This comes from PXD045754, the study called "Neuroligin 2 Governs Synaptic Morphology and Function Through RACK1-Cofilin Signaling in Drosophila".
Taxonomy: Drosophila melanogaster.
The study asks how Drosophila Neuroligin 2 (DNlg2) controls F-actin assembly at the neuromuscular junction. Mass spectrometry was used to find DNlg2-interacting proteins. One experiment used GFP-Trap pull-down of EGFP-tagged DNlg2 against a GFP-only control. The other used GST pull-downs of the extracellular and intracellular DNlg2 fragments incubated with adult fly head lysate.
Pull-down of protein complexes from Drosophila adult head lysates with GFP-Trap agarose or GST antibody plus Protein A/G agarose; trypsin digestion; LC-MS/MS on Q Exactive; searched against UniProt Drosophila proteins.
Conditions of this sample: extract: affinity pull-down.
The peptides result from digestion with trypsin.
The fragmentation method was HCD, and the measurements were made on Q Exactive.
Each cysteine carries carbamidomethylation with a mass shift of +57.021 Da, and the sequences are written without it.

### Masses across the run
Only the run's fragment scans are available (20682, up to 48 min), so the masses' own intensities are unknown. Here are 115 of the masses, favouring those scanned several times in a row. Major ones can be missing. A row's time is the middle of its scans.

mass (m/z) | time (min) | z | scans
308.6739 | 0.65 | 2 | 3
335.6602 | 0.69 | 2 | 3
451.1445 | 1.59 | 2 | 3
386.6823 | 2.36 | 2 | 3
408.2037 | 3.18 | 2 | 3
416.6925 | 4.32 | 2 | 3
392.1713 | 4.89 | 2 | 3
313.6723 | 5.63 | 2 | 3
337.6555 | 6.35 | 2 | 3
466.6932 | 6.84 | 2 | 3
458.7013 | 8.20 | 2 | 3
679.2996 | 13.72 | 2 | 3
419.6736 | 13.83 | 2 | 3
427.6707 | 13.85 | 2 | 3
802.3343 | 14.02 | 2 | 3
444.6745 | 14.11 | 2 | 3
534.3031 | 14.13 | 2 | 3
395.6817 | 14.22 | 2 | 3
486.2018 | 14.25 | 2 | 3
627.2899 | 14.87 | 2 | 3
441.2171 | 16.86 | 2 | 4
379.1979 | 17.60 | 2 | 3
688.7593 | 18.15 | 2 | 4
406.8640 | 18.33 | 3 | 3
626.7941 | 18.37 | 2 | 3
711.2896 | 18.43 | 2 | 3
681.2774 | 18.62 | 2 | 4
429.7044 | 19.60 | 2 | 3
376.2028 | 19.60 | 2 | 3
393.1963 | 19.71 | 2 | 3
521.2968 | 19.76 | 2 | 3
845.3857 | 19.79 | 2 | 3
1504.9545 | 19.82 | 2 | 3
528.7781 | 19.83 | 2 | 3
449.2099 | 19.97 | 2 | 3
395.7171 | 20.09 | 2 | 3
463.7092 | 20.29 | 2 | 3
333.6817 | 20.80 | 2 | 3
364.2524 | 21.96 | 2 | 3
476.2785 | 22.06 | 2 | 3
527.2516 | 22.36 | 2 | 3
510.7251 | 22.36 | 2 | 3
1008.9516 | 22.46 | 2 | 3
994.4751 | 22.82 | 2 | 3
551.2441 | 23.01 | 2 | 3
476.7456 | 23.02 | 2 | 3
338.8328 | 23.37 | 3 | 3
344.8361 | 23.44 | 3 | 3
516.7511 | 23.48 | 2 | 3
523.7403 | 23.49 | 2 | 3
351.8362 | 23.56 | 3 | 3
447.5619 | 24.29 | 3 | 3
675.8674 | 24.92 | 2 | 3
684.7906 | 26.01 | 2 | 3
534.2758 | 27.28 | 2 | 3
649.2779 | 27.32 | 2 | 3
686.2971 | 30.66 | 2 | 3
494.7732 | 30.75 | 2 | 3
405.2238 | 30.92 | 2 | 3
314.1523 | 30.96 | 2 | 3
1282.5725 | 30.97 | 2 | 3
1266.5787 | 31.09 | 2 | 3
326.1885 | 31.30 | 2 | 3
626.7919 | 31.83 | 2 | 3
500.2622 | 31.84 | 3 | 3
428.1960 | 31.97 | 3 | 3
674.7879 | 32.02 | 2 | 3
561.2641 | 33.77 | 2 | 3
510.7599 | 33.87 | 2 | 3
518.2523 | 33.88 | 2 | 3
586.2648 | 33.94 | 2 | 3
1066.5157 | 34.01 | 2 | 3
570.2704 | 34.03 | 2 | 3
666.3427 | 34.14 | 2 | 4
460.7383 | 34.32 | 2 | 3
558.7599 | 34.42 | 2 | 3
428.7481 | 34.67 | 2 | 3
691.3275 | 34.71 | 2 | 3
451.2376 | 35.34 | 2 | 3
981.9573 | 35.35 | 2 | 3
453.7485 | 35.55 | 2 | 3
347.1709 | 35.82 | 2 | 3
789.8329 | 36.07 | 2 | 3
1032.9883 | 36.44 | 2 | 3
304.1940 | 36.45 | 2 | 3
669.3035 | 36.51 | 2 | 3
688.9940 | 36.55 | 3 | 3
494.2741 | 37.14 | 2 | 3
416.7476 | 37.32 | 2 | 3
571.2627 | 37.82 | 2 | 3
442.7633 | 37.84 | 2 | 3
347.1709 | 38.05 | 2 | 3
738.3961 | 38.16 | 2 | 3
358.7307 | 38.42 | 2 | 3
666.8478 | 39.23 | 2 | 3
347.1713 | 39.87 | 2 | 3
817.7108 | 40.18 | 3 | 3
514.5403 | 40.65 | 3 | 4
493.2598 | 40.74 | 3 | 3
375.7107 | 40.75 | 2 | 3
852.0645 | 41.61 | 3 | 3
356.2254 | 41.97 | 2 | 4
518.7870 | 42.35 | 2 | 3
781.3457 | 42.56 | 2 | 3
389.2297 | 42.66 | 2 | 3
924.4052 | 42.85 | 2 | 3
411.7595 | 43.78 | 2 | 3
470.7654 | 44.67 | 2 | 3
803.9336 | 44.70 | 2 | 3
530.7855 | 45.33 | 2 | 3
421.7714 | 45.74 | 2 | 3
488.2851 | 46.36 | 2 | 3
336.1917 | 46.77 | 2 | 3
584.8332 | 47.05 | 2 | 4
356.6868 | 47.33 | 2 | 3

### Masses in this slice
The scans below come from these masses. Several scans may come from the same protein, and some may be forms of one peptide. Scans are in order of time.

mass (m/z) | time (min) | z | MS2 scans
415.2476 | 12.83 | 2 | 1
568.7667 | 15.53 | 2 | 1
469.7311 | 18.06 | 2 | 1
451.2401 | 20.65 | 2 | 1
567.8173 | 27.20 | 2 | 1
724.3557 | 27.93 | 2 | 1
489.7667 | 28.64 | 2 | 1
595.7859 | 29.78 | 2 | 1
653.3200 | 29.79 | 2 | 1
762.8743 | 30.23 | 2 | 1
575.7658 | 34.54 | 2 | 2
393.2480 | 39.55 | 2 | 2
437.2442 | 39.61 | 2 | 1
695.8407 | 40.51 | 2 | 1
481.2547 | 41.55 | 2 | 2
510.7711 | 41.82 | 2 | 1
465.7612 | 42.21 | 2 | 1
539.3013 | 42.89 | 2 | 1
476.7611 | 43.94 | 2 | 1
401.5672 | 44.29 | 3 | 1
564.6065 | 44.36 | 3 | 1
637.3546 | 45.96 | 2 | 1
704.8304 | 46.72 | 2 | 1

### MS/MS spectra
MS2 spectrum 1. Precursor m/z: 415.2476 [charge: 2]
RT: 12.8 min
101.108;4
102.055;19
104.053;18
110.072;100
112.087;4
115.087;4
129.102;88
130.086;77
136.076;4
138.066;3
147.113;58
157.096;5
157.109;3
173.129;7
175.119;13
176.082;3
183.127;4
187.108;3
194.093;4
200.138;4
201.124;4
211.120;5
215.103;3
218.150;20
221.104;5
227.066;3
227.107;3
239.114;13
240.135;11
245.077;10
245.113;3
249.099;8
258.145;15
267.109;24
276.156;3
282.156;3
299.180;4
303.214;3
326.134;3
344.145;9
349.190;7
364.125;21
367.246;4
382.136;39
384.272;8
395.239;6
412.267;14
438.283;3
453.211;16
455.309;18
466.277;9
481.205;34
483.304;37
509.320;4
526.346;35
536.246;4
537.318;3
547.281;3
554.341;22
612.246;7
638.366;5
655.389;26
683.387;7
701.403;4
Marked peaks: 147.113 -> y1 +K; 276.156 -> y2 +E; 299.180 -> b3 +RAA; 412.267 -> b4 +L; 483.304 -> b5 +A; 554.341 -> b6 +A; 683.387 -> b7 +E; 129.102 -> y1-H2O; 130.086 -> y1-NH3; 258.145 -> y2-H2O; 211.120 -> b2-NH3; 282.156 -> b3-NH3; 395.239 -> b4-NH3; 466.277 -> b5-NH3; 537.318 -> b6-NH3; 384.272 -> a4; 455.309 -> a5; 526.346 -> a6; 655.389 -> a7; 101.108 -> imm K; 102.055 -> imm E; 112.087 -> imm R-NH3
Top hit: RAALAAEK
Chance of being right: 99%
Source protein: Large ribosomal subunit protein uL4 (RpL4, P09180)
Likely also present: HEDVMAK/2 at m/z 415.20, with 218.150 -> y2; 267.109 -> b2; 349.190 -> y3; 382.136 -> b3; 481.205 -> b4; 612.246 -> b5

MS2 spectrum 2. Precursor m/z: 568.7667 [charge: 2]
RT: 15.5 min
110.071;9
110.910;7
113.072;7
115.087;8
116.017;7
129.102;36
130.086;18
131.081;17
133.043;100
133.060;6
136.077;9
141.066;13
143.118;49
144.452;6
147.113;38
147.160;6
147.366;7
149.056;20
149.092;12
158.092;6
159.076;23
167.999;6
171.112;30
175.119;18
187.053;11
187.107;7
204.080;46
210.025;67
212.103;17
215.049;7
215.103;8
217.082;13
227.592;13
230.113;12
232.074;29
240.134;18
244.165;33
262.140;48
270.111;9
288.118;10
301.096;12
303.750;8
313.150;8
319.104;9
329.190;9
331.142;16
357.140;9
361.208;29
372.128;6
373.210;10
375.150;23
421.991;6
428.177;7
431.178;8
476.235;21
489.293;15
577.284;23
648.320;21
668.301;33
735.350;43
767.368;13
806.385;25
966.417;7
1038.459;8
Marked peaks: 147.113 -> y1 +K; 262.140 -> y2 +D; 361.208 -> y3 +V; 476.235 -> y4 +D; 577.284 -> y5 +T; 648.320 -> y6 +A; 735.350 -> y7 +S; 806.385 -> y8 +A; 966.417 -> y9 +C; 171.112 -> b2 +VA; 331.142 -> b3 +C; 129.102 -> y1-H2O; 130.086 -> y1-NH3; 143.118 -> a2; 212.103 -> internal ASA-H2O; 230.113 -> internal ASA; 270.111 -> internal ATD-H2O; 288.118 -> internal ATD; 301.096 -> internal CAS-H2O; 319.104 -> internal CAS; 375.150 -> internal SATD; 431.178 -> internal TDVD; 133.043 -> imm C(cam)
Top hit: VACASATDVDK
Chance of being right: 99%
Source protein: 10-formyltetrahydrofolate dehydrogenase (Dmel\CG8665, Q9VIC9)

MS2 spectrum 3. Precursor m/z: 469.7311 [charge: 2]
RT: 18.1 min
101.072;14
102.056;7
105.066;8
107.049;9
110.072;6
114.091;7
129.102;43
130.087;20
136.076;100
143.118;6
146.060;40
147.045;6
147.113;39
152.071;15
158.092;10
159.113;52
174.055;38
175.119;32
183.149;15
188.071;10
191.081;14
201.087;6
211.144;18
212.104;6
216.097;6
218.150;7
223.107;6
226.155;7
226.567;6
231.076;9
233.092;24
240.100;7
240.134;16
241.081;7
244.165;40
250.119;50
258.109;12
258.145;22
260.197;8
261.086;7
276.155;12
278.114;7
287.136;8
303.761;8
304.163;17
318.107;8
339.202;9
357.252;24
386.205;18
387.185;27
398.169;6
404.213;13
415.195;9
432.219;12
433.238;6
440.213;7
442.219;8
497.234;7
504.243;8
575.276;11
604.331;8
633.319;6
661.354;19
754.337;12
Marked peaks: 147.113 -> y1 +K; 276.155 -> y2 +E; 404.213 -> y3 +Q; 604.331 -> y5 +SI; 661.354 -> y6 +G; 278.114 -> b2 +NY; 129.102 -> y1-H2O; 130.087 -> y1-NH3; 258.145 -> y2-H2O; 386.205 -> y3-H2O; 387.185 -> y3-NH3; 261.086 -> b2-NH3; 318.107 -> b3-NH3; 250.119 -> a2; 101.072 -> imm Q; 102.056 -> imm E; 136.076 -> imm Y
Top hit: NYGSIQEK
Chance of being right: 99%
Source protein: Very long-chain specific acyl-CoA dehydrogenase, mitochondrial (CG7461-RB, C9QPI7)

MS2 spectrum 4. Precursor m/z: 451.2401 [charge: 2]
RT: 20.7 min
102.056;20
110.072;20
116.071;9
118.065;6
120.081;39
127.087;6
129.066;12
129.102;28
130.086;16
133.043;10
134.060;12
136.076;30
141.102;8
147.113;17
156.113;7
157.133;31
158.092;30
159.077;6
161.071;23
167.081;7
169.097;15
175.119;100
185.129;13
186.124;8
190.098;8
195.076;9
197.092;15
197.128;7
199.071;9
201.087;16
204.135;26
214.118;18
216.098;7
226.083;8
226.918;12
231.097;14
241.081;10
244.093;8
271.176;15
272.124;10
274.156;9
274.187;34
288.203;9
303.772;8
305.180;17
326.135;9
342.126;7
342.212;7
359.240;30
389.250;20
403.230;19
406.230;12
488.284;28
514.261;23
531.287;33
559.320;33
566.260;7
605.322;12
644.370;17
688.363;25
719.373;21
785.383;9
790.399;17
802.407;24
Marked peaks: 175.119 -> y1 +R; 288.203 -> y2 +I; 359.240 -> y3 +A; 488.284 -> y4 +E; 559.320 -> y5 +A; 688.363 -> y6 +E; 802.407 -> y7 +N; 214.118 -> b2 +VN; 158.092 -> y1-NH3; 271.176 -> y2-NH3; 342.212 -> y3-NH3; 785.383 -> y7-NH3; 197.092 -> b2-NH3; 326.135 -> b3-NH3; 186.124 -> a2; 272.124 -> internal AEA; 102.056 -> imm E
Top hit: VNEAEAIR
Chance of being right: 99%
Source protein: Ubiquitin-conjugating enzyme E2 N (ben, P35128)

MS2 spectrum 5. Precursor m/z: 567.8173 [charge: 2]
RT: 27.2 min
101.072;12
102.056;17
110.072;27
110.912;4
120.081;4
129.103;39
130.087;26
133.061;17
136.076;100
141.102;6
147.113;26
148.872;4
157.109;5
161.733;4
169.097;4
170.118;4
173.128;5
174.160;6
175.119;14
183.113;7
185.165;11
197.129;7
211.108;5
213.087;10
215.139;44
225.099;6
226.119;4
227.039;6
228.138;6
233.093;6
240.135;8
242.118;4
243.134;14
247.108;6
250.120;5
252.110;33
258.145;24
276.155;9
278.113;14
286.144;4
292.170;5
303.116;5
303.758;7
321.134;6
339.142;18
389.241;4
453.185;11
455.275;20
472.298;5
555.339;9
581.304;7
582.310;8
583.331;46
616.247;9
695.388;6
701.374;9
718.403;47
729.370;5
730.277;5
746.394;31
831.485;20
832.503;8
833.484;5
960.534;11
Marked peaks: 147.113 -> y1 +K; 276.155 -> y2 +E; 389.241 -> y3 +I; 455.275 -> b4; 228.138 -> b4++; 583.331 -> b5 +Q; 292.170 -> b5++; 746.394 -> b6 +Y; 129.103 -> y1-H2O; 130.087 -> y1-NH3; 258.145 -> y2-H2O; 729.370 -> b6-NH3; 555.339 -> a5; 718.403 -> a6; 101.072 -> imm Q; 102.056 -> imm E; 136.076 -> imm Y
Top hit: RQVAQYIEK
Chance of being right: 95%
Source protein: alanine transaminase (Alat, Q9VYD9)

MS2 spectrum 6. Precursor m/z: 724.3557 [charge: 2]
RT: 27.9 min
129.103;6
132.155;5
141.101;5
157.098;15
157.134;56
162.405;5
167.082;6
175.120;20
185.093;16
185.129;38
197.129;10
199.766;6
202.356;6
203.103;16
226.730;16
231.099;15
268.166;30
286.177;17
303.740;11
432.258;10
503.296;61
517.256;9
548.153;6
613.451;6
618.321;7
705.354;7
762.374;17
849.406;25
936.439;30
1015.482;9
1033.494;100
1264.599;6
Marked peaks: 175.120 -> y1 +R; 432.258 -> y4 +GSI; 503.296 -> y5 +A; 618.321 -> y6 +D; 705.354 -> y7 +S; 762.374 -> y8 +G; 849.406 -> y9 +S; 936.439 -> y10 +S; 1033.494 -> y11 +P; 517.256 -> y11++; 185.129 -> b2 +AL; 286.177 -> b3 +T; 1015.482 -> y11-H2O; 268.166 -> b3-H2O; 157.134 -> a2; 157.098 -> internal PS-CO; 167.082 -> internal PS-H2O; 185.093 -> internal PS; 203.103 -> internal TE-CO; 231.099 -> internal TE
Top hit: ALTEPSSGSDAGSIR
Chance of being right: 99%
Source protein: Very long-chain specific acyl-CoA dehydrogenase, mitochondrial (CG7461-RB, C9QPI7)

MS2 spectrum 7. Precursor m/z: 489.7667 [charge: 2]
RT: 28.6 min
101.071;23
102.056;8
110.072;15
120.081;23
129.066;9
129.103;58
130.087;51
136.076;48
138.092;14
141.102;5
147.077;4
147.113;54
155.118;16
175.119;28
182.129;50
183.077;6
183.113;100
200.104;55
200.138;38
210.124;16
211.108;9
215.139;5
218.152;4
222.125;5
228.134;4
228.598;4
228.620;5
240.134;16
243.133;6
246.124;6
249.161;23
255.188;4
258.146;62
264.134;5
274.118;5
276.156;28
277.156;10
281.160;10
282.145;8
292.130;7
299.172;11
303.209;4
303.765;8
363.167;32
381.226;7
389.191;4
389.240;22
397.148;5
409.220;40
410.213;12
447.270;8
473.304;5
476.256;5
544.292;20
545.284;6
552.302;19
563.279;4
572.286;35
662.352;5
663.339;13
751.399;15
Relative to scan 5, the neutral mass is about 156.10 Da lighter. Shared peaks include that scan's y1, y2 and y3. Moved by the same mass: that scan's b4 to 299.172 (b3 here).
Marked peaks: 147.113 -> y1 +K; 276.156 -> y2 +E; 389.240 -> y3 +I; 552.302 -> y4 +Y; 751.399 -> y6 +AQ; 228.134 -> b2 +QV; 299.172 -> b3 +A; 129.103 -> y1-H2O; 130.087 -> y1-NH3; 258.146 -> y2-H2O; 662.352 -> y5-H2O; 663.339 -> y5-NH3; 210.124 -> b2-H2O; 211.108 -> b2-NH3; 281.160 -> b3-H2O; 282.145 -> b3-NH3; 409.220 -> b4-H2O; 572.286 -> b5-H2O; 101.071 -> a1; 200.138 -> a2; 200.104 -> internal AQ; 215.139 -> internal IE-CO; 243.133 -> internal IE; 249.161 -> internal YI-CO; 264.134 -> internal QY-CO; 277.156 -> internal YI; 292.130 -> internal QY; 363.167 -> internal AQY; 102.056 -> imm E; 136.076 -> imm Y
Top hit: QVAQYIEK
Chance of being right: 99%
Source protein: alanine transaminase (Alat, Q9VYD9)

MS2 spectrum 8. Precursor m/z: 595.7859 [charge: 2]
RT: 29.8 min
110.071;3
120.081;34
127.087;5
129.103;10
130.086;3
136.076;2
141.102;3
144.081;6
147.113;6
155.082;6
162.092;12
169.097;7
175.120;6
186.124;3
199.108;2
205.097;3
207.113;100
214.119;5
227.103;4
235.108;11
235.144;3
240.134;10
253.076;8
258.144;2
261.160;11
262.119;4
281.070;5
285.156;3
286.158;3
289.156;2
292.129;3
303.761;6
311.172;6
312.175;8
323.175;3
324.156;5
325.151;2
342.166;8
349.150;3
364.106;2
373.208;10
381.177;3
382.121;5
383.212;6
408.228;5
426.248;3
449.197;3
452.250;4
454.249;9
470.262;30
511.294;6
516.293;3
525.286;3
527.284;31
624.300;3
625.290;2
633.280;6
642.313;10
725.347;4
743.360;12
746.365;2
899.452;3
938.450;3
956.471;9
Marked peaks: 147.113 -> y1 +K; 373.208 -> y3 +PE; 470.262 -> y4 +P; 527.284 -> y5 +G; 642.313 -> y6 +N(+0.98); 743.360 -> y7 +T; 899.452 -> y9 +GV; 956.471 -> y10 +G; 235.108 -> b2 +SF; 292.129 -> b3 +G; 349.150 -> b4 +G; 129.103 -> y1-H2O; 130.086 -> y1-NH3; 258.144 -> y2-H2O; 452.250 -> y4-H2O; 624.300 -> y6-H2O; 625.290 -> y6-NH3; 725.347 -> y7-H2O; 938.450 -> y10-H2O; 207.113 -> a2; 127.087 -> internal GP-CO; 155.082 -> internal GP; 199.108 -> internal PE-CO; 205.097 -> internal FG; 214.119 -> internal GGV; 227.103 -> internal PE; 262.119 -> internal FGG; 324.156 -> internal PPE; 381.177 -> internal GPPE; 120.081 -> imm F
Top hit: SFGGVTN(+0.98)GPPEK
Chance of being right: 99%
Source protein: Very long-chain specific acyl-CoA dehydrogenase, mitochondrial (CG7461-RB, C9QPI7)

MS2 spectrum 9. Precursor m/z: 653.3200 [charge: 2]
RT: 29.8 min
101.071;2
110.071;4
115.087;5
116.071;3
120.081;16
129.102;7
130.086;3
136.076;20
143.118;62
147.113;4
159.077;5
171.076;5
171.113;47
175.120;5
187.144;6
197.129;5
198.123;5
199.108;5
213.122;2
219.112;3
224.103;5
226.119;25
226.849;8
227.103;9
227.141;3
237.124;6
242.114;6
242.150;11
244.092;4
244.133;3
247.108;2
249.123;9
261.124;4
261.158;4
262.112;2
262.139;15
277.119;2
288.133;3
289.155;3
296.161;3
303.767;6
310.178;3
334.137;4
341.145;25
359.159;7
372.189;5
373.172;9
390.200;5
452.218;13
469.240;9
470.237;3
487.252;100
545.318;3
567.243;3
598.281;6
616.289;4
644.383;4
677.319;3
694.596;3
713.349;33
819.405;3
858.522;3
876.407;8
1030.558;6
Marked peaks: 147.113 -> y1 +K; 262.139 -> y2 +D; 390.200 -> y3 +Q; 487.252 -> y4 +P; 616.289 -> y5 +E; 713.349 -> y6 +P; 876.407 -> y7 +Y; 171.113 -> b2 +GL; 242.150 -> b3 +A; 129.102 -> y1-H2O; 130.086 -> y1-NH3; 244.133 -> y2-H2O; 372.189 -> y3-H2O; 373.172 -> y3-NH3; 469.240 -> y4-H2O; 598.281 -> y5-H2O; 143.118 -> a2; 159.077 -> internal AS; 198.123 -> internal PQ-CO; 199.108 -> internal PE-CO; 226.119 -> internal PQ; 227.103 -> internal PE; 244.092 -> internal QD; 261.124 -> internal YP; 341.145 -> internal PQD; 452.218 -> internal PEPQ; 567.243 -> internal PEPQD; 101.071 -> imm Q; 136.076 -> imm Y
Top hit: GLASTYPEPQDK
Chance of being right: 99%
Source protein: Malic enzyme (Men-b, E1JIZ4)

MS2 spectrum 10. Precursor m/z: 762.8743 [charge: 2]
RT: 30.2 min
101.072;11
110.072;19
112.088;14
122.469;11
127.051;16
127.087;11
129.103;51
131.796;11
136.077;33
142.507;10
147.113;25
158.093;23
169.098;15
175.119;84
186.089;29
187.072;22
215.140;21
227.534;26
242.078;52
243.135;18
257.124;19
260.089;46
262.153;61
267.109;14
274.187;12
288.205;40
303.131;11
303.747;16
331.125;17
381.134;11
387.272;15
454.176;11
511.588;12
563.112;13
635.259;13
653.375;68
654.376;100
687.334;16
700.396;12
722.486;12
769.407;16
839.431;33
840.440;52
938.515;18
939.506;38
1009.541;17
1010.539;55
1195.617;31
Marked peaks: 175.119 -> y1 +R; 274.187 -> y2 +V; 387.272 -> y3 +L; 653.375 -> y5 +HE; 839.431 -> y7 +AD; 938.515 -> y8 +V; 1009.541 -> y9 +A; 260.089 -> b3 +GSD; 331.125 -> b4 +A; 158.093 -> y1-NH3; 127.051 -> b2-H2O; 242.078 -> b3-H2O; 303.131 -> a4; 257.124 -> internal AGQ; 101.072 -> imm Q; 110.072 -> imm H; 112.088 -> imm R-NH3
Top hit: GSDAGQAVADHELVR
Chance of being right: 99%
Source protein: 10-formyltetrahydrofolate dehydrogenase (Dmel\CG8665, Q9VIC9)

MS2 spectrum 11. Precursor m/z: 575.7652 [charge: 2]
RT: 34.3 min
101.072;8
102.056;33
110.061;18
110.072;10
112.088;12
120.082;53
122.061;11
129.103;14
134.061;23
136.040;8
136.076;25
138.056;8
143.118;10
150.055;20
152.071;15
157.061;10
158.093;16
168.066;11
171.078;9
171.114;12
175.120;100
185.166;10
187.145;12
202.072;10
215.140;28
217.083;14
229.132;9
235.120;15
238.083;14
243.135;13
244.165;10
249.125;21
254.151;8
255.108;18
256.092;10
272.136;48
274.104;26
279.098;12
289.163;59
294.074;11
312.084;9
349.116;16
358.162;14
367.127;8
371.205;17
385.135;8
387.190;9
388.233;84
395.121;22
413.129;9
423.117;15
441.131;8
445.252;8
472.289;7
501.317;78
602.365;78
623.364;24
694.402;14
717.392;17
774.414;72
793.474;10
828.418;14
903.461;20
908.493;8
Marked peaks: -
Top hit: none found

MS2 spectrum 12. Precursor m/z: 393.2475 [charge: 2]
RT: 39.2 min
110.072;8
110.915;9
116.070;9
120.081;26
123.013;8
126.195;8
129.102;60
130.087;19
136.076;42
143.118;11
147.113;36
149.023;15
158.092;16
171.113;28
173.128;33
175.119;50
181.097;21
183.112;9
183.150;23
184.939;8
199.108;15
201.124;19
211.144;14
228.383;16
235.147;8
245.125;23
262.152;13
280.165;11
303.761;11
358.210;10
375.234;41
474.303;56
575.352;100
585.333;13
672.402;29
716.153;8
Marked peaks: 175.119 -> y1 +R; 262.152 -> y2 +S; 375.234 -> y3 +L; 474.303 -> y4 +V; 575.352 -> y5 +T; 672.402 -> y6 +P; 211.144 -> b2 +LP; 158.092 -> y1-NH3; 245.125 -> y2-NH3; 358.210 -> y3-NH3; 183.150 -> a2; 171.113 -> internal PT-CO; 173.128 -> internal TV-CO; 181.097 -> internal PT-H2O; 183.112 -> internal TV-H2O; 199.108 -> internal PT; 201.124 -> internal TV
Top hit: LPTVLSR
Chance of being right: 99%
Source protein: 5' nucleotidase B, isoform E (Nt5b, Q9VWV4)

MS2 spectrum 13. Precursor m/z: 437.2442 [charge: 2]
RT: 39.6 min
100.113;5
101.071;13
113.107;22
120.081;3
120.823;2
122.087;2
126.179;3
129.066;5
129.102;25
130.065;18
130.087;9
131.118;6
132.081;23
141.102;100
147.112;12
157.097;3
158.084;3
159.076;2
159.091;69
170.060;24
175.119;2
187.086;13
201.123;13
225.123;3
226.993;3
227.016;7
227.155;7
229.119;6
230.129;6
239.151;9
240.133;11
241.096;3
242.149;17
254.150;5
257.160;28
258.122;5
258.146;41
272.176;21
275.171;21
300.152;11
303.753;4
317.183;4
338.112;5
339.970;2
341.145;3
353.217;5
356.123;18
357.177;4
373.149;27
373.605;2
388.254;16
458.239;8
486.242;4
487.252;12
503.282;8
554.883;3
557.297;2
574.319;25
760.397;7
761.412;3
Marked peaks: 147.112 -> y1 +K; 275.171 -> y2 +Q; 388.254 -> y3 +I; 503.282 -> y4 +D; 574.319 -> y5 +A; 760.397 -> y6 +W; 129.102 -> y1-H2O; 130.087 -> y1-NH3; 257.160 -> y2-H2O; 258.146 -> y2-NH3; 557.297 -> y5-NH3; 272.176 -> a2; 300.152 -> internal ADI; 357.177 -> internal DIQ; 373.149 -> internal WAD; 101.071 -> imm Q; 159.091 -> imm W
Top hit: IWADIQK
Chance of being right: 98%
Source protein: Large ribosomal subunit protein uL4 (RpL4, P09180)

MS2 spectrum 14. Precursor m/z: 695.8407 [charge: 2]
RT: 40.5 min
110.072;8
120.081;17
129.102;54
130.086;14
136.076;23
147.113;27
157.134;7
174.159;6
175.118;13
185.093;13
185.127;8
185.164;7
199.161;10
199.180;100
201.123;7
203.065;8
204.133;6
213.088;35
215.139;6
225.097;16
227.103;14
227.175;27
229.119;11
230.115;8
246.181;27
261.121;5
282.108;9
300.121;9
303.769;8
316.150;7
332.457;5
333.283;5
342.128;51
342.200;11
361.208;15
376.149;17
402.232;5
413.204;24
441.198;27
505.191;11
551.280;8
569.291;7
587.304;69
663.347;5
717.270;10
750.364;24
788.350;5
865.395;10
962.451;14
Marked peaks: 147.113 -> y1 +K; 246.181 -> y2 +V; 361.208 -> y3 +D; 587.304 -> y5 +PE; 750.364 -> y6 +Y; 865.395 -> y7 +D; 962.451 -> y8 +P; 227.175 -> b2 +LL; 342.200 -> b3 +D; 129.102 -> y1-H2O; 130.086 -> y1-NH3; 569.291 -> y5-H2O; 199.180 -> a2; 185.093 -> internal SP; 201.123 -> internal LD-CO; 203.065 -> internal DS; 213.088 -> internal PD; 227.103 -> internal PE; 229.119 -> internal LD; 282.108 -> internal DSP-H2O; 300.121 -> internal DSP; 316.150 -> internal LDS; 342.128 -> internal PED; 376.149 -> internal PDY; 413.204 -> internal LDSP; 441.198 -> internal PEDV; 505.191 -> internal DYPE; 717.270 -> internal PDYPED; 136.076 -> imm Y
Top hit: LLDSPDYPEDVK
Chance of being right: 99%
Source protein: alanine transaminase (Alat, Q9VYD9)

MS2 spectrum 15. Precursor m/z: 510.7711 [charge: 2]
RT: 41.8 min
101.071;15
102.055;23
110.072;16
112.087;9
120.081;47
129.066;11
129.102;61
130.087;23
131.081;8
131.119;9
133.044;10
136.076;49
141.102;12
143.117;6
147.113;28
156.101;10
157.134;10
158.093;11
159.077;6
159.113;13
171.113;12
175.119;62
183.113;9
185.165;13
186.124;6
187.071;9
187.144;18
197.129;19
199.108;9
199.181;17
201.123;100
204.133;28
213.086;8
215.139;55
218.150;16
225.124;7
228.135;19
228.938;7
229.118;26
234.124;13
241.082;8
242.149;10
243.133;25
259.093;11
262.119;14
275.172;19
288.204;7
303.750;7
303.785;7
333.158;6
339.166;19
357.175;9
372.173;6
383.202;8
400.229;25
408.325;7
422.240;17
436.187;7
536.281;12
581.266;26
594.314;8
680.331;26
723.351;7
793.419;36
Marked peaks: 147.113 -> y1 +K; 204.133 -> y2 +G; 275.172 -> y3 +A; 422.240 -> y4 +F; 536.281 -> y5 +N; 243.133 -> b2 +IE; 372.173 -> b3 +E; 129.102 -> y1-H2O; 130.087 -> y1-NH3; 186.124 -> y2-H2O; 225.124 -> b2-H2O; 215.139 -> a2; 339.166 -> internal EIN-H2O; 357.175 -> internal EIN; 102.055 -> imm E; 120.081 -> imm F
Top hit: IEEINFAGK
Chance of being right: 99%
Source protein: Apolipoprotein lipid transfer particle (Apoltp, Q7KTG2)

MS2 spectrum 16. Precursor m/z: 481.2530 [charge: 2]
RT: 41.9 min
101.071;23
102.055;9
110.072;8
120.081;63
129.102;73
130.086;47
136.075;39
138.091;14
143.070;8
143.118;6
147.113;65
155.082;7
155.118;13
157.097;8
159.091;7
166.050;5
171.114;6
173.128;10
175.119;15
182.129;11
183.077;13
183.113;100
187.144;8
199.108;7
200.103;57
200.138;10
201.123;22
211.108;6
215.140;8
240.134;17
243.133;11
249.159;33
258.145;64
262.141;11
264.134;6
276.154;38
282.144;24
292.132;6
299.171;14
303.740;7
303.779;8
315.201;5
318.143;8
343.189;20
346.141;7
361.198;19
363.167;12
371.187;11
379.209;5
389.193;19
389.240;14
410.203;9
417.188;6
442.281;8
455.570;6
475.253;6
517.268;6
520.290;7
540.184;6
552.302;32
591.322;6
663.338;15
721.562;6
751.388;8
Compared with scan 7, the neutral mass is about 17.03 Da lighter. Recurring here: that scan's y1, y2, y3 and y4. Shifted by that mass: that scan's b2 to 211.108, b3 to 282.144.
Marked peaks: 147.113 -> y1 +K; 276.154 -> y2 +E; 389.240 -> y3 +I; 552.302 -> y4 +Y; 211.108 -> b2 +(-17.03)-QV; 282.144 -> b3 +A; 410.203 -> b4 +Q; 129.102 -> y1-H2O; 130.086 -> y1-NH3; 258.145 -> y2-H2O; 663.338 -> y5-NH3; 264.134 -> b3-H2O; 183.113 -> a2; 143.118 -> internal VA-CO; 171.114 -> internal VA; 200.103 -> internal AQ; 215.140 -> internal IE-CO; 243.133 -> internal IE; 299.171 -> internal VAQ; 363.167 -> internal AQY; 101.071 -> imm Q; 102.055 -> imm E; 136.075 -> imm Y
Top hit: (-17.03)-QVAQYIEK
Chance of being right: 99%
Source protein: alanine transaminase (Alat, Q9VYD9)

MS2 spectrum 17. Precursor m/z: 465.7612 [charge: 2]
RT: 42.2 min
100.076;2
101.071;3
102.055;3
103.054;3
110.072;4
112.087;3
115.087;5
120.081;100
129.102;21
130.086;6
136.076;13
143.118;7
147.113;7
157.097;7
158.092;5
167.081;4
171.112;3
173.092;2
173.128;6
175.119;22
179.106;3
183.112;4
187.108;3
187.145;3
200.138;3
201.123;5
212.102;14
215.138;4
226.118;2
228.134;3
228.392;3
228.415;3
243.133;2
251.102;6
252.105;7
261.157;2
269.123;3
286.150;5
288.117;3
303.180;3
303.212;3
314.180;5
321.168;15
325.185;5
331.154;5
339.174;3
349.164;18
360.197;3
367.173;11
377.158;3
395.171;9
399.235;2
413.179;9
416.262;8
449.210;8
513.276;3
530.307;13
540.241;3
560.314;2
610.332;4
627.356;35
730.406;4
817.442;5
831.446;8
Marked peaks: 175.119 -> y1 +R; 303.180 -> y2 +Q; 416.262 -> y3 +I; 530.307 -> y4 +N; 627.356 -> y5 +P; 314.180 -> y5++; 831.446 -> y7 +GF; 157.097 -> b2 +VG; 158.092 -> y1-NH3; 399.235 -> y3-NH3; 513.276 -> y4-NH3; 610.332 -> b6-H2O; 129.102 -> a2; 200.138 -> internal NI-CO; 212.102 -> internal PN; 228.134 -> internal NI; 325.185 -> internal PNI; 101.071 -> imm Q; 112.087 -> imm R-NH3; 120.081 -> imm F
Top hit: VGFPNIQR
Chance of being right: 99%
Source protein: Apolipoprotein lipid transfer particle (Apoltp, Q7KTG2)

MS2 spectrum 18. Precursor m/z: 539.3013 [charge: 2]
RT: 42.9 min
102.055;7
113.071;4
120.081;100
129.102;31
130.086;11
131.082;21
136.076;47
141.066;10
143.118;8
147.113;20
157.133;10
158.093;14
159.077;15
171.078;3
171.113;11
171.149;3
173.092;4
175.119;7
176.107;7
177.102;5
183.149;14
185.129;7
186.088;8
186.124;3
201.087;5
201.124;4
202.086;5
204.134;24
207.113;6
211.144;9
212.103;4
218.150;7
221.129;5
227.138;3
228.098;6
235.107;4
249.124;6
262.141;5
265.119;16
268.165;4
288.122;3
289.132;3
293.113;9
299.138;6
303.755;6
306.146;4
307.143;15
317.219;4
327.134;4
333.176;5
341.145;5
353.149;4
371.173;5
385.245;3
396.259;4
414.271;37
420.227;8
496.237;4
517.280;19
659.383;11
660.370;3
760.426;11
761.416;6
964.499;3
Marked peaks: 147.113 -> y1 +K; 204.134 -> y2 +G; 317.219 -> y3 +I; 414.271 -> y4 +P; 760.426 -> y8; 171.113 -> b2 +LG; 129.102 -> y1-H2O; 130.086 -> y1-NH3; 186.124 -> y2-H2O; 396.259 -> y4-H2O; 143.118 -> a2; 268.165 -> internal PIG; 306.146 -> internal GFT; 120.081 -> imm F
Top hit: LGFTGSTPIGK
Chance of being right: 99%
Source protein: 10-formyltetrahydrofolate dehydrogenase (Dmel\CG8665, Q9VIC9)

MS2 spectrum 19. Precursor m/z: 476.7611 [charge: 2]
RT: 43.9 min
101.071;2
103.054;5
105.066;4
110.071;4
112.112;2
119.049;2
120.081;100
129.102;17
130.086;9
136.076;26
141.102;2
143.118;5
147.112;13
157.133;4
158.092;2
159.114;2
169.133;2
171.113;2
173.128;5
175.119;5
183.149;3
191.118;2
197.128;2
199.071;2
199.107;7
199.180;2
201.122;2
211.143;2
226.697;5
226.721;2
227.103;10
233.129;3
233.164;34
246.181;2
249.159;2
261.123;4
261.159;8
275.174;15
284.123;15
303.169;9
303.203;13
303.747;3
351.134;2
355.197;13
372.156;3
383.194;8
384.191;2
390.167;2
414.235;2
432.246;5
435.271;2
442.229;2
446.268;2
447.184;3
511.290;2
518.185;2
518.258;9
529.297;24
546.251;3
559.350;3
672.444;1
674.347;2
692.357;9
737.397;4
Marked peaks: 147.112 -> y1 +K; 246.181 -> y2 +V; 303.203 -> y3 +G; 432.246 -> y4 +E; 529.297 -> y5 +P; 692.357 -> y6 +Y; 261.159 -> b2 +FL; 129.102 -> y1-H2O; 130.086 -> y1-NH3; 414.235 -> y4-H2O; 511.290 -> y5-H2O; 674.347 -> y6-H2O; 233.164 -> a2; 199.107 -> internal PE-CO; 227.103 -> internal PE; 233.129 -> internal YP-CO; 261.123 -> internal YP; 284.123 -> internal PEG; 372.156 -> internal YPE-H2O; 383.194 -> internal PEGV; 390.167 -> internal YPE; 447.184 -> internal YPEG; 120.081 -> imm F; 136.076 -> imm Y
Top hit: FLYPEGVK
Chance of being right: 99%
Source protein: 10-formyltetrahydrofolate dehydrogenase (Dmel\CG8665, Q9VIC9)

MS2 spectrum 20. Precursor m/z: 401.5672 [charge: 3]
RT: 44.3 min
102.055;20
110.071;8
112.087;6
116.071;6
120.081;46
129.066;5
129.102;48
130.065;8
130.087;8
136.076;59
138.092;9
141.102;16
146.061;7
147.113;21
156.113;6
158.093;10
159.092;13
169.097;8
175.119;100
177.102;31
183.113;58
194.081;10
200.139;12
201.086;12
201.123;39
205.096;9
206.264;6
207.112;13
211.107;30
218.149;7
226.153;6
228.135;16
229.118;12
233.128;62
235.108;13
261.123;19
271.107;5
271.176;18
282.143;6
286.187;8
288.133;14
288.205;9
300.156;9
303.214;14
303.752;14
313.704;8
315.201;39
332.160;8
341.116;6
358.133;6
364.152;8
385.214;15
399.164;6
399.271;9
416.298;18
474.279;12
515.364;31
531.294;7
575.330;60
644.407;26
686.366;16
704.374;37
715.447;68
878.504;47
Marked peaks: 175.119 -> y1 +R; 303.214 -> y2 +K; 416.298 -> y3 +L; 515.364 -> y4 +V; 644.407 -> y5 +E; 715.447 -> y6 +A; 878.504 -> y7 +Y; 228.135 -> b2 +LN; 158.093 -> y1-NH3; 286.187 -> y2-NH3; 399.271 -> y3-NH3; 313.704 -> y5-H2O++; 211.107 -> b2-NH3; 200.139 -> a2; 282.143 -> internal AEV-H2O; 300.156 -> internal AEV; 332.160 -> internal PYA; 364.152 -> internal YAE; 102.055 -> imm E; 112.087 -> imm R-NH3; 136.076 -> imm Y
Top hit: LNPYAEVLKR
Chance of being right: 99%
Source protein: Large ribosomal subunit protein uL4 (RpL4, P09180)

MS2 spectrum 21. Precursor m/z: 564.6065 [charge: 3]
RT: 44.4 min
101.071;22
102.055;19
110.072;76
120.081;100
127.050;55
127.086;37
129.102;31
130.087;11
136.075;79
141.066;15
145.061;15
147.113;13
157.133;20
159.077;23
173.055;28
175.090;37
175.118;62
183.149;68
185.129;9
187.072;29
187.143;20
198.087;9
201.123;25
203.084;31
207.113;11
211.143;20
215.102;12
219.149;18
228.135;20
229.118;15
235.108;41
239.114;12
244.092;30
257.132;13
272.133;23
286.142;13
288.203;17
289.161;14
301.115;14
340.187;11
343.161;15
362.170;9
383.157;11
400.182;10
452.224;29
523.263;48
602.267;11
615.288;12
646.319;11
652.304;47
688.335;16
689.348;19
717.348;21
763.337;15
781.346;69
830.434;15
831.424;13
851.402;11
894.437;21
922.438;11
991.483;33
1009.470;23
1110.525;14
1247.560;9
Marked peaks: 175.118 -> y1 +R; 289.161 -> y2 +N; 452.224 -> y3 +Y; 523.263 -> y4 +A; 652.304 -> y5 +E; 781.346 -> y6 +E; 894.437 -> y7 +I; 991.483 -> y8 +P; 203.084 -> b2 +AM; 272.133 -> y2-NH3; 763.337 -> y6-H2O; 175.090 -> a2; 301.115 -> internal QDG; 340.187 -> internal PIE; 343.161 -> internal VQD; 400.182 -> internal VQDG; 101.071 -> imm Q; 102.055 -> imm E; 136.075 -> imm Y
Top hit: AMVQDGVPIEEAYNR
Chance of being right: 99%
Source protein: Malic enzyme (Men-b, E1JIZ4)

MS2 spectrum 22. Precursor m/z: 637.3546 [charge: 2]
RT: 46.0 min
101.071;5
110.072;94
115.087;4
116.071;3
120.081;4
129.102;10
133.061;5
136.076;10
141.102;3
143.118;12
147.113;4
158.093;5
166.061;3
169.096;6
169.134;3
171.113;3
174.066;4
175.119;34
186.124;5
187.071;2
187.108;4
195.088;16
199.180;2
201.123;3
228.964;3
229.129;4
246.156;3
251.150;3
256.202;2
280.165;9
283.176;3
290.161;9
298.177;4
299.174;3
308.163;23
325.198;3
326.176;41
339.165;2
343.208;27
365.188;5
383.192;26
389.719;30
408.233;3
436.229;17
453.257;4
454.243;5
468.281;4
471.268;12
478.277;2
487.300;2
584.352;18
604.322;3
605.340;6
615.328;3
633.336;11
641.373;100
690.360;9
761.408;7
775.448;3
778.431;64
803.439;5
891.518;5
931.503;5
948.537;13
Marked peaks: 175.119 -> y1 +R; 246.156 -> y2 +A; 343.208 -> y3 +P; 471.268 -> y4 +Q; 584.352 -> y5 +L; 641.373 -> y6 +G; 778.431 -> y7 +H; 389.719 -> y7++; 891.518 -> y8 +I; 948.537 -> y9 +G; 383.192 -> b4; 633.336 -> b6 +IH; 690.360 -> b7 +G; 803.439 -> b8 +L; 931.503 -> b9 +Q; 158.093 -> y1-NH3; 229.129 -> y2-NH3; 325.198 -> y3-H2O; 453.257 -> y4-H2O; 454.243 -> y4-NH3; 761.408 -> y7-NH3; 308.163 -> b3-H2O; 615.328 -> b6-H2O; 298.177 -> a3; 605.340 -> a6; 775.448 -> a8; 141.102 -> internal PA-CO; 143.118 -> internal LG-CO; 169.096 -> internal PA; 171.113 -> internal LG; 195.088 -> internal HG; 251.150 -> internal IH; 299.174 -> internal GLQ; 436.229 -> internal HGLQ; 101.071 -> imm Q; 110.072 -> imm H
Top hit: (-17.03)-QTLGIHGLQPAR
Chance of being right: 99%
Source protein: Malic enzyme (Men-b, E1JIZ4)

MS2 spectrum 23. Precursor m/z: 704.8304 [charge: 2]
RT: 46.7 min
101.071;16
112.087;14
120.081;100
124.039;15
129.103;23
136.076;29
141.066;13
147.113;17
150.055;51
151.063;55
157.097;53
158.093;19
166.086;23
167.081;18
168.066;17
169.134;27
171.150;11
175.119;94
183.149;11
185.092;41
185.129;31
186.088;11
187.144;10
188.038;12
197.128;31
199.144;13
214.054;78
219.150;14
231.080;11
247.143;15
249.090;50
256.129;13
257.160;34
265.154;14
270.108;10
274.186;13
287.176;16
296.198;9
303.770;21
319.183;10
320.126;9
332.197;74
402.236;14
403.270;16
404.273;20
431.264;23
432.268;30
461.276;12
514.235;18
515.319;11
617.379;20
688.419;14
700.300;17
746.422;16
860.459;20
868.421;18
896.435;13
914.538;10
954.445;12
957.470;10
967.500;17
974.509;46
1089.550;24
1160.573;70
Marked peaks: 166.086 -> y1 +F; 265.154 -> y2 +V; 461.276 -> y4 +PV; 617.379 -> y5 +R; 746.422 -> y6 +E; 860.459 -> y7 +N; 974.509 -> y8 +N; 1089.550 -> y9 +D; 1160.573 -> y10 +A; 249.090 -> b2 +TM(+15.99); 320.126 -> b3 +A; 247.143 -> y2-H2O; 957.470 -> y8-NH3; 185.092 -> b2-CH4SO; 231.080 -> b2-H2O; 256.129 -> b3-CH4SO; 296.198 -> internal PVV; 514.235 -> internal NNER; 112.087 -> imm R-NH3; 120.081 -> imm F
Top hit: TM(+15.99)ADNNERPVVF
Chance of being right: 99%
Source protein: Malic enzyme (Men-b, E1JIZ4)

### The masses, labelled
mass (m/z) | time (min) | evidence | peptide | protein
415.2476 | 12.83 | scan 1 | RAALAAEK | RpL4
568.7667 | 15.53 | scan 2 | VACASATDVDK | 10-formyltetrahydrofolate dehydrogenase (Q9VIC9)
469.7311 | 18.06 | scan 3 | NYGSIQEK | Very long-chain specific acyl-CoA dehydrogenase, mitochondrial (C9QPI7)
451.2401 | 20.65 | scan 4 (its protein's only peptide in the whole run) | VNEAEAIR | ben (rests on one peptide)
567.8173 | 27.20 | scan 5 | RQVAQYIEK | Alat
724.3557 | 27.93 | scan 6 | ALTEPSSGSDAGSIR | Very long-chain specific acyl-CoA dehydrogenase, mitochondrial (C9QPI7)
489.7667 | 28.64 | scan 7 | QVAQYIEK | Alat
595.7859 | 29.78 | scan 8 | SFGGVTN(+0.98)GPPEK | Very long-chain specific acyl-CoA dehydrogenase, mitochondrial (C9QPI7)
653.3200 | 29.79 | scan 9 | GLASTYPEPQDK | Men-b
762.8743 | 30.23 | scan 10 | GSDAGQAVADHELVR | 10-formyltetrahydrofolate dehydrogenase (Q9VIC9)
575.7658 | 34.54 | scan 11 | not assigned | -
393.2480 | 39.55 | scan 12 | LPTVLSR | Nt5b
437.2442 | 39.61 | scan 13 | IWADIQK | RpL4
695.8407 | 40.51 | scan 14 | LLDSPDYPEDVK | Alat
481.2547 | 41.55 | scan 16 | (-17.03)-QVAQYIEK | Alat
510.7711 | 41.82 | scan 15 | IEEINFAGK | Apoltp
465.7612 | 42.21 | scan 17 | VGFPNIQR | Apoltp
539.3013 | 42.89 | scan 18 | LGFTGSTPIGK | 10-formyltetrahydrofolate dehydrogenase (Q9VIC9)
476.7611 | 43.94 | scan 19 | FLYPEGVK | 10-formyltetrahydrofolate dehydrogenase (Q9VIC9)
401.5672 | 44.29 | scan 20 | LNPYAEVLKR | RpL4
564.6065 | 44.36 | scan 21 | AMVQDGVPIEEAYNR | Men-b
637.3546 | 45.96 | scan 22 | (-17.03)-QTLGIHGLQPAR | Men-b
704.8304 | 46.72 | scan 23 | TM(+15.99)ADNNERPVVF | Men-b

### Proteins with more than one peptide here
- Scans 1, 13 and 20: 3 peptides of Large ribosomal subunit protein uL4 (RpL4, P09180). These scans cover residues 179-185 and 331-348 of its 401 residues.
- Scans 2, 10, 18 and 19: 4 peptides of 10-formyltetrahydrofolate dehydrogenase (Dmel\CG8665, Q9VIC9). These scans cover residues 172-179, 464-474, 640-654 and 656-666 of its 913 residues.
- Scans 3, 6 and 8: 3 peptides of Very long-chain specific acyl-CoA dehydrogenase, mitochondrial (CG7461-RB, C9QPI7). These scans cover residues 205-219, 277-288 and 365-372 of its 644 residues.
- Scans 5, 7, 14 and 16: 3 peptides of alanine transaminase (Alat, Q9VYD9). These scans cover residues 174-185 and 214-222 of its 575 residues.
- Scans 9, 21, 22 and 23: 4 peptides of Malic enzyme (Men-b, E1JIZ4). These scans cover residues 74-85, 354-368, 433-444 and 564-575 of its 624 residues.
- Scans 15 and 17: 2 peptides of Apolipoprotein lipid transfer particle (Apoltp, Q7KTG2). These scans cover residues 361-368 and 1257-1265 of its 4333 residues.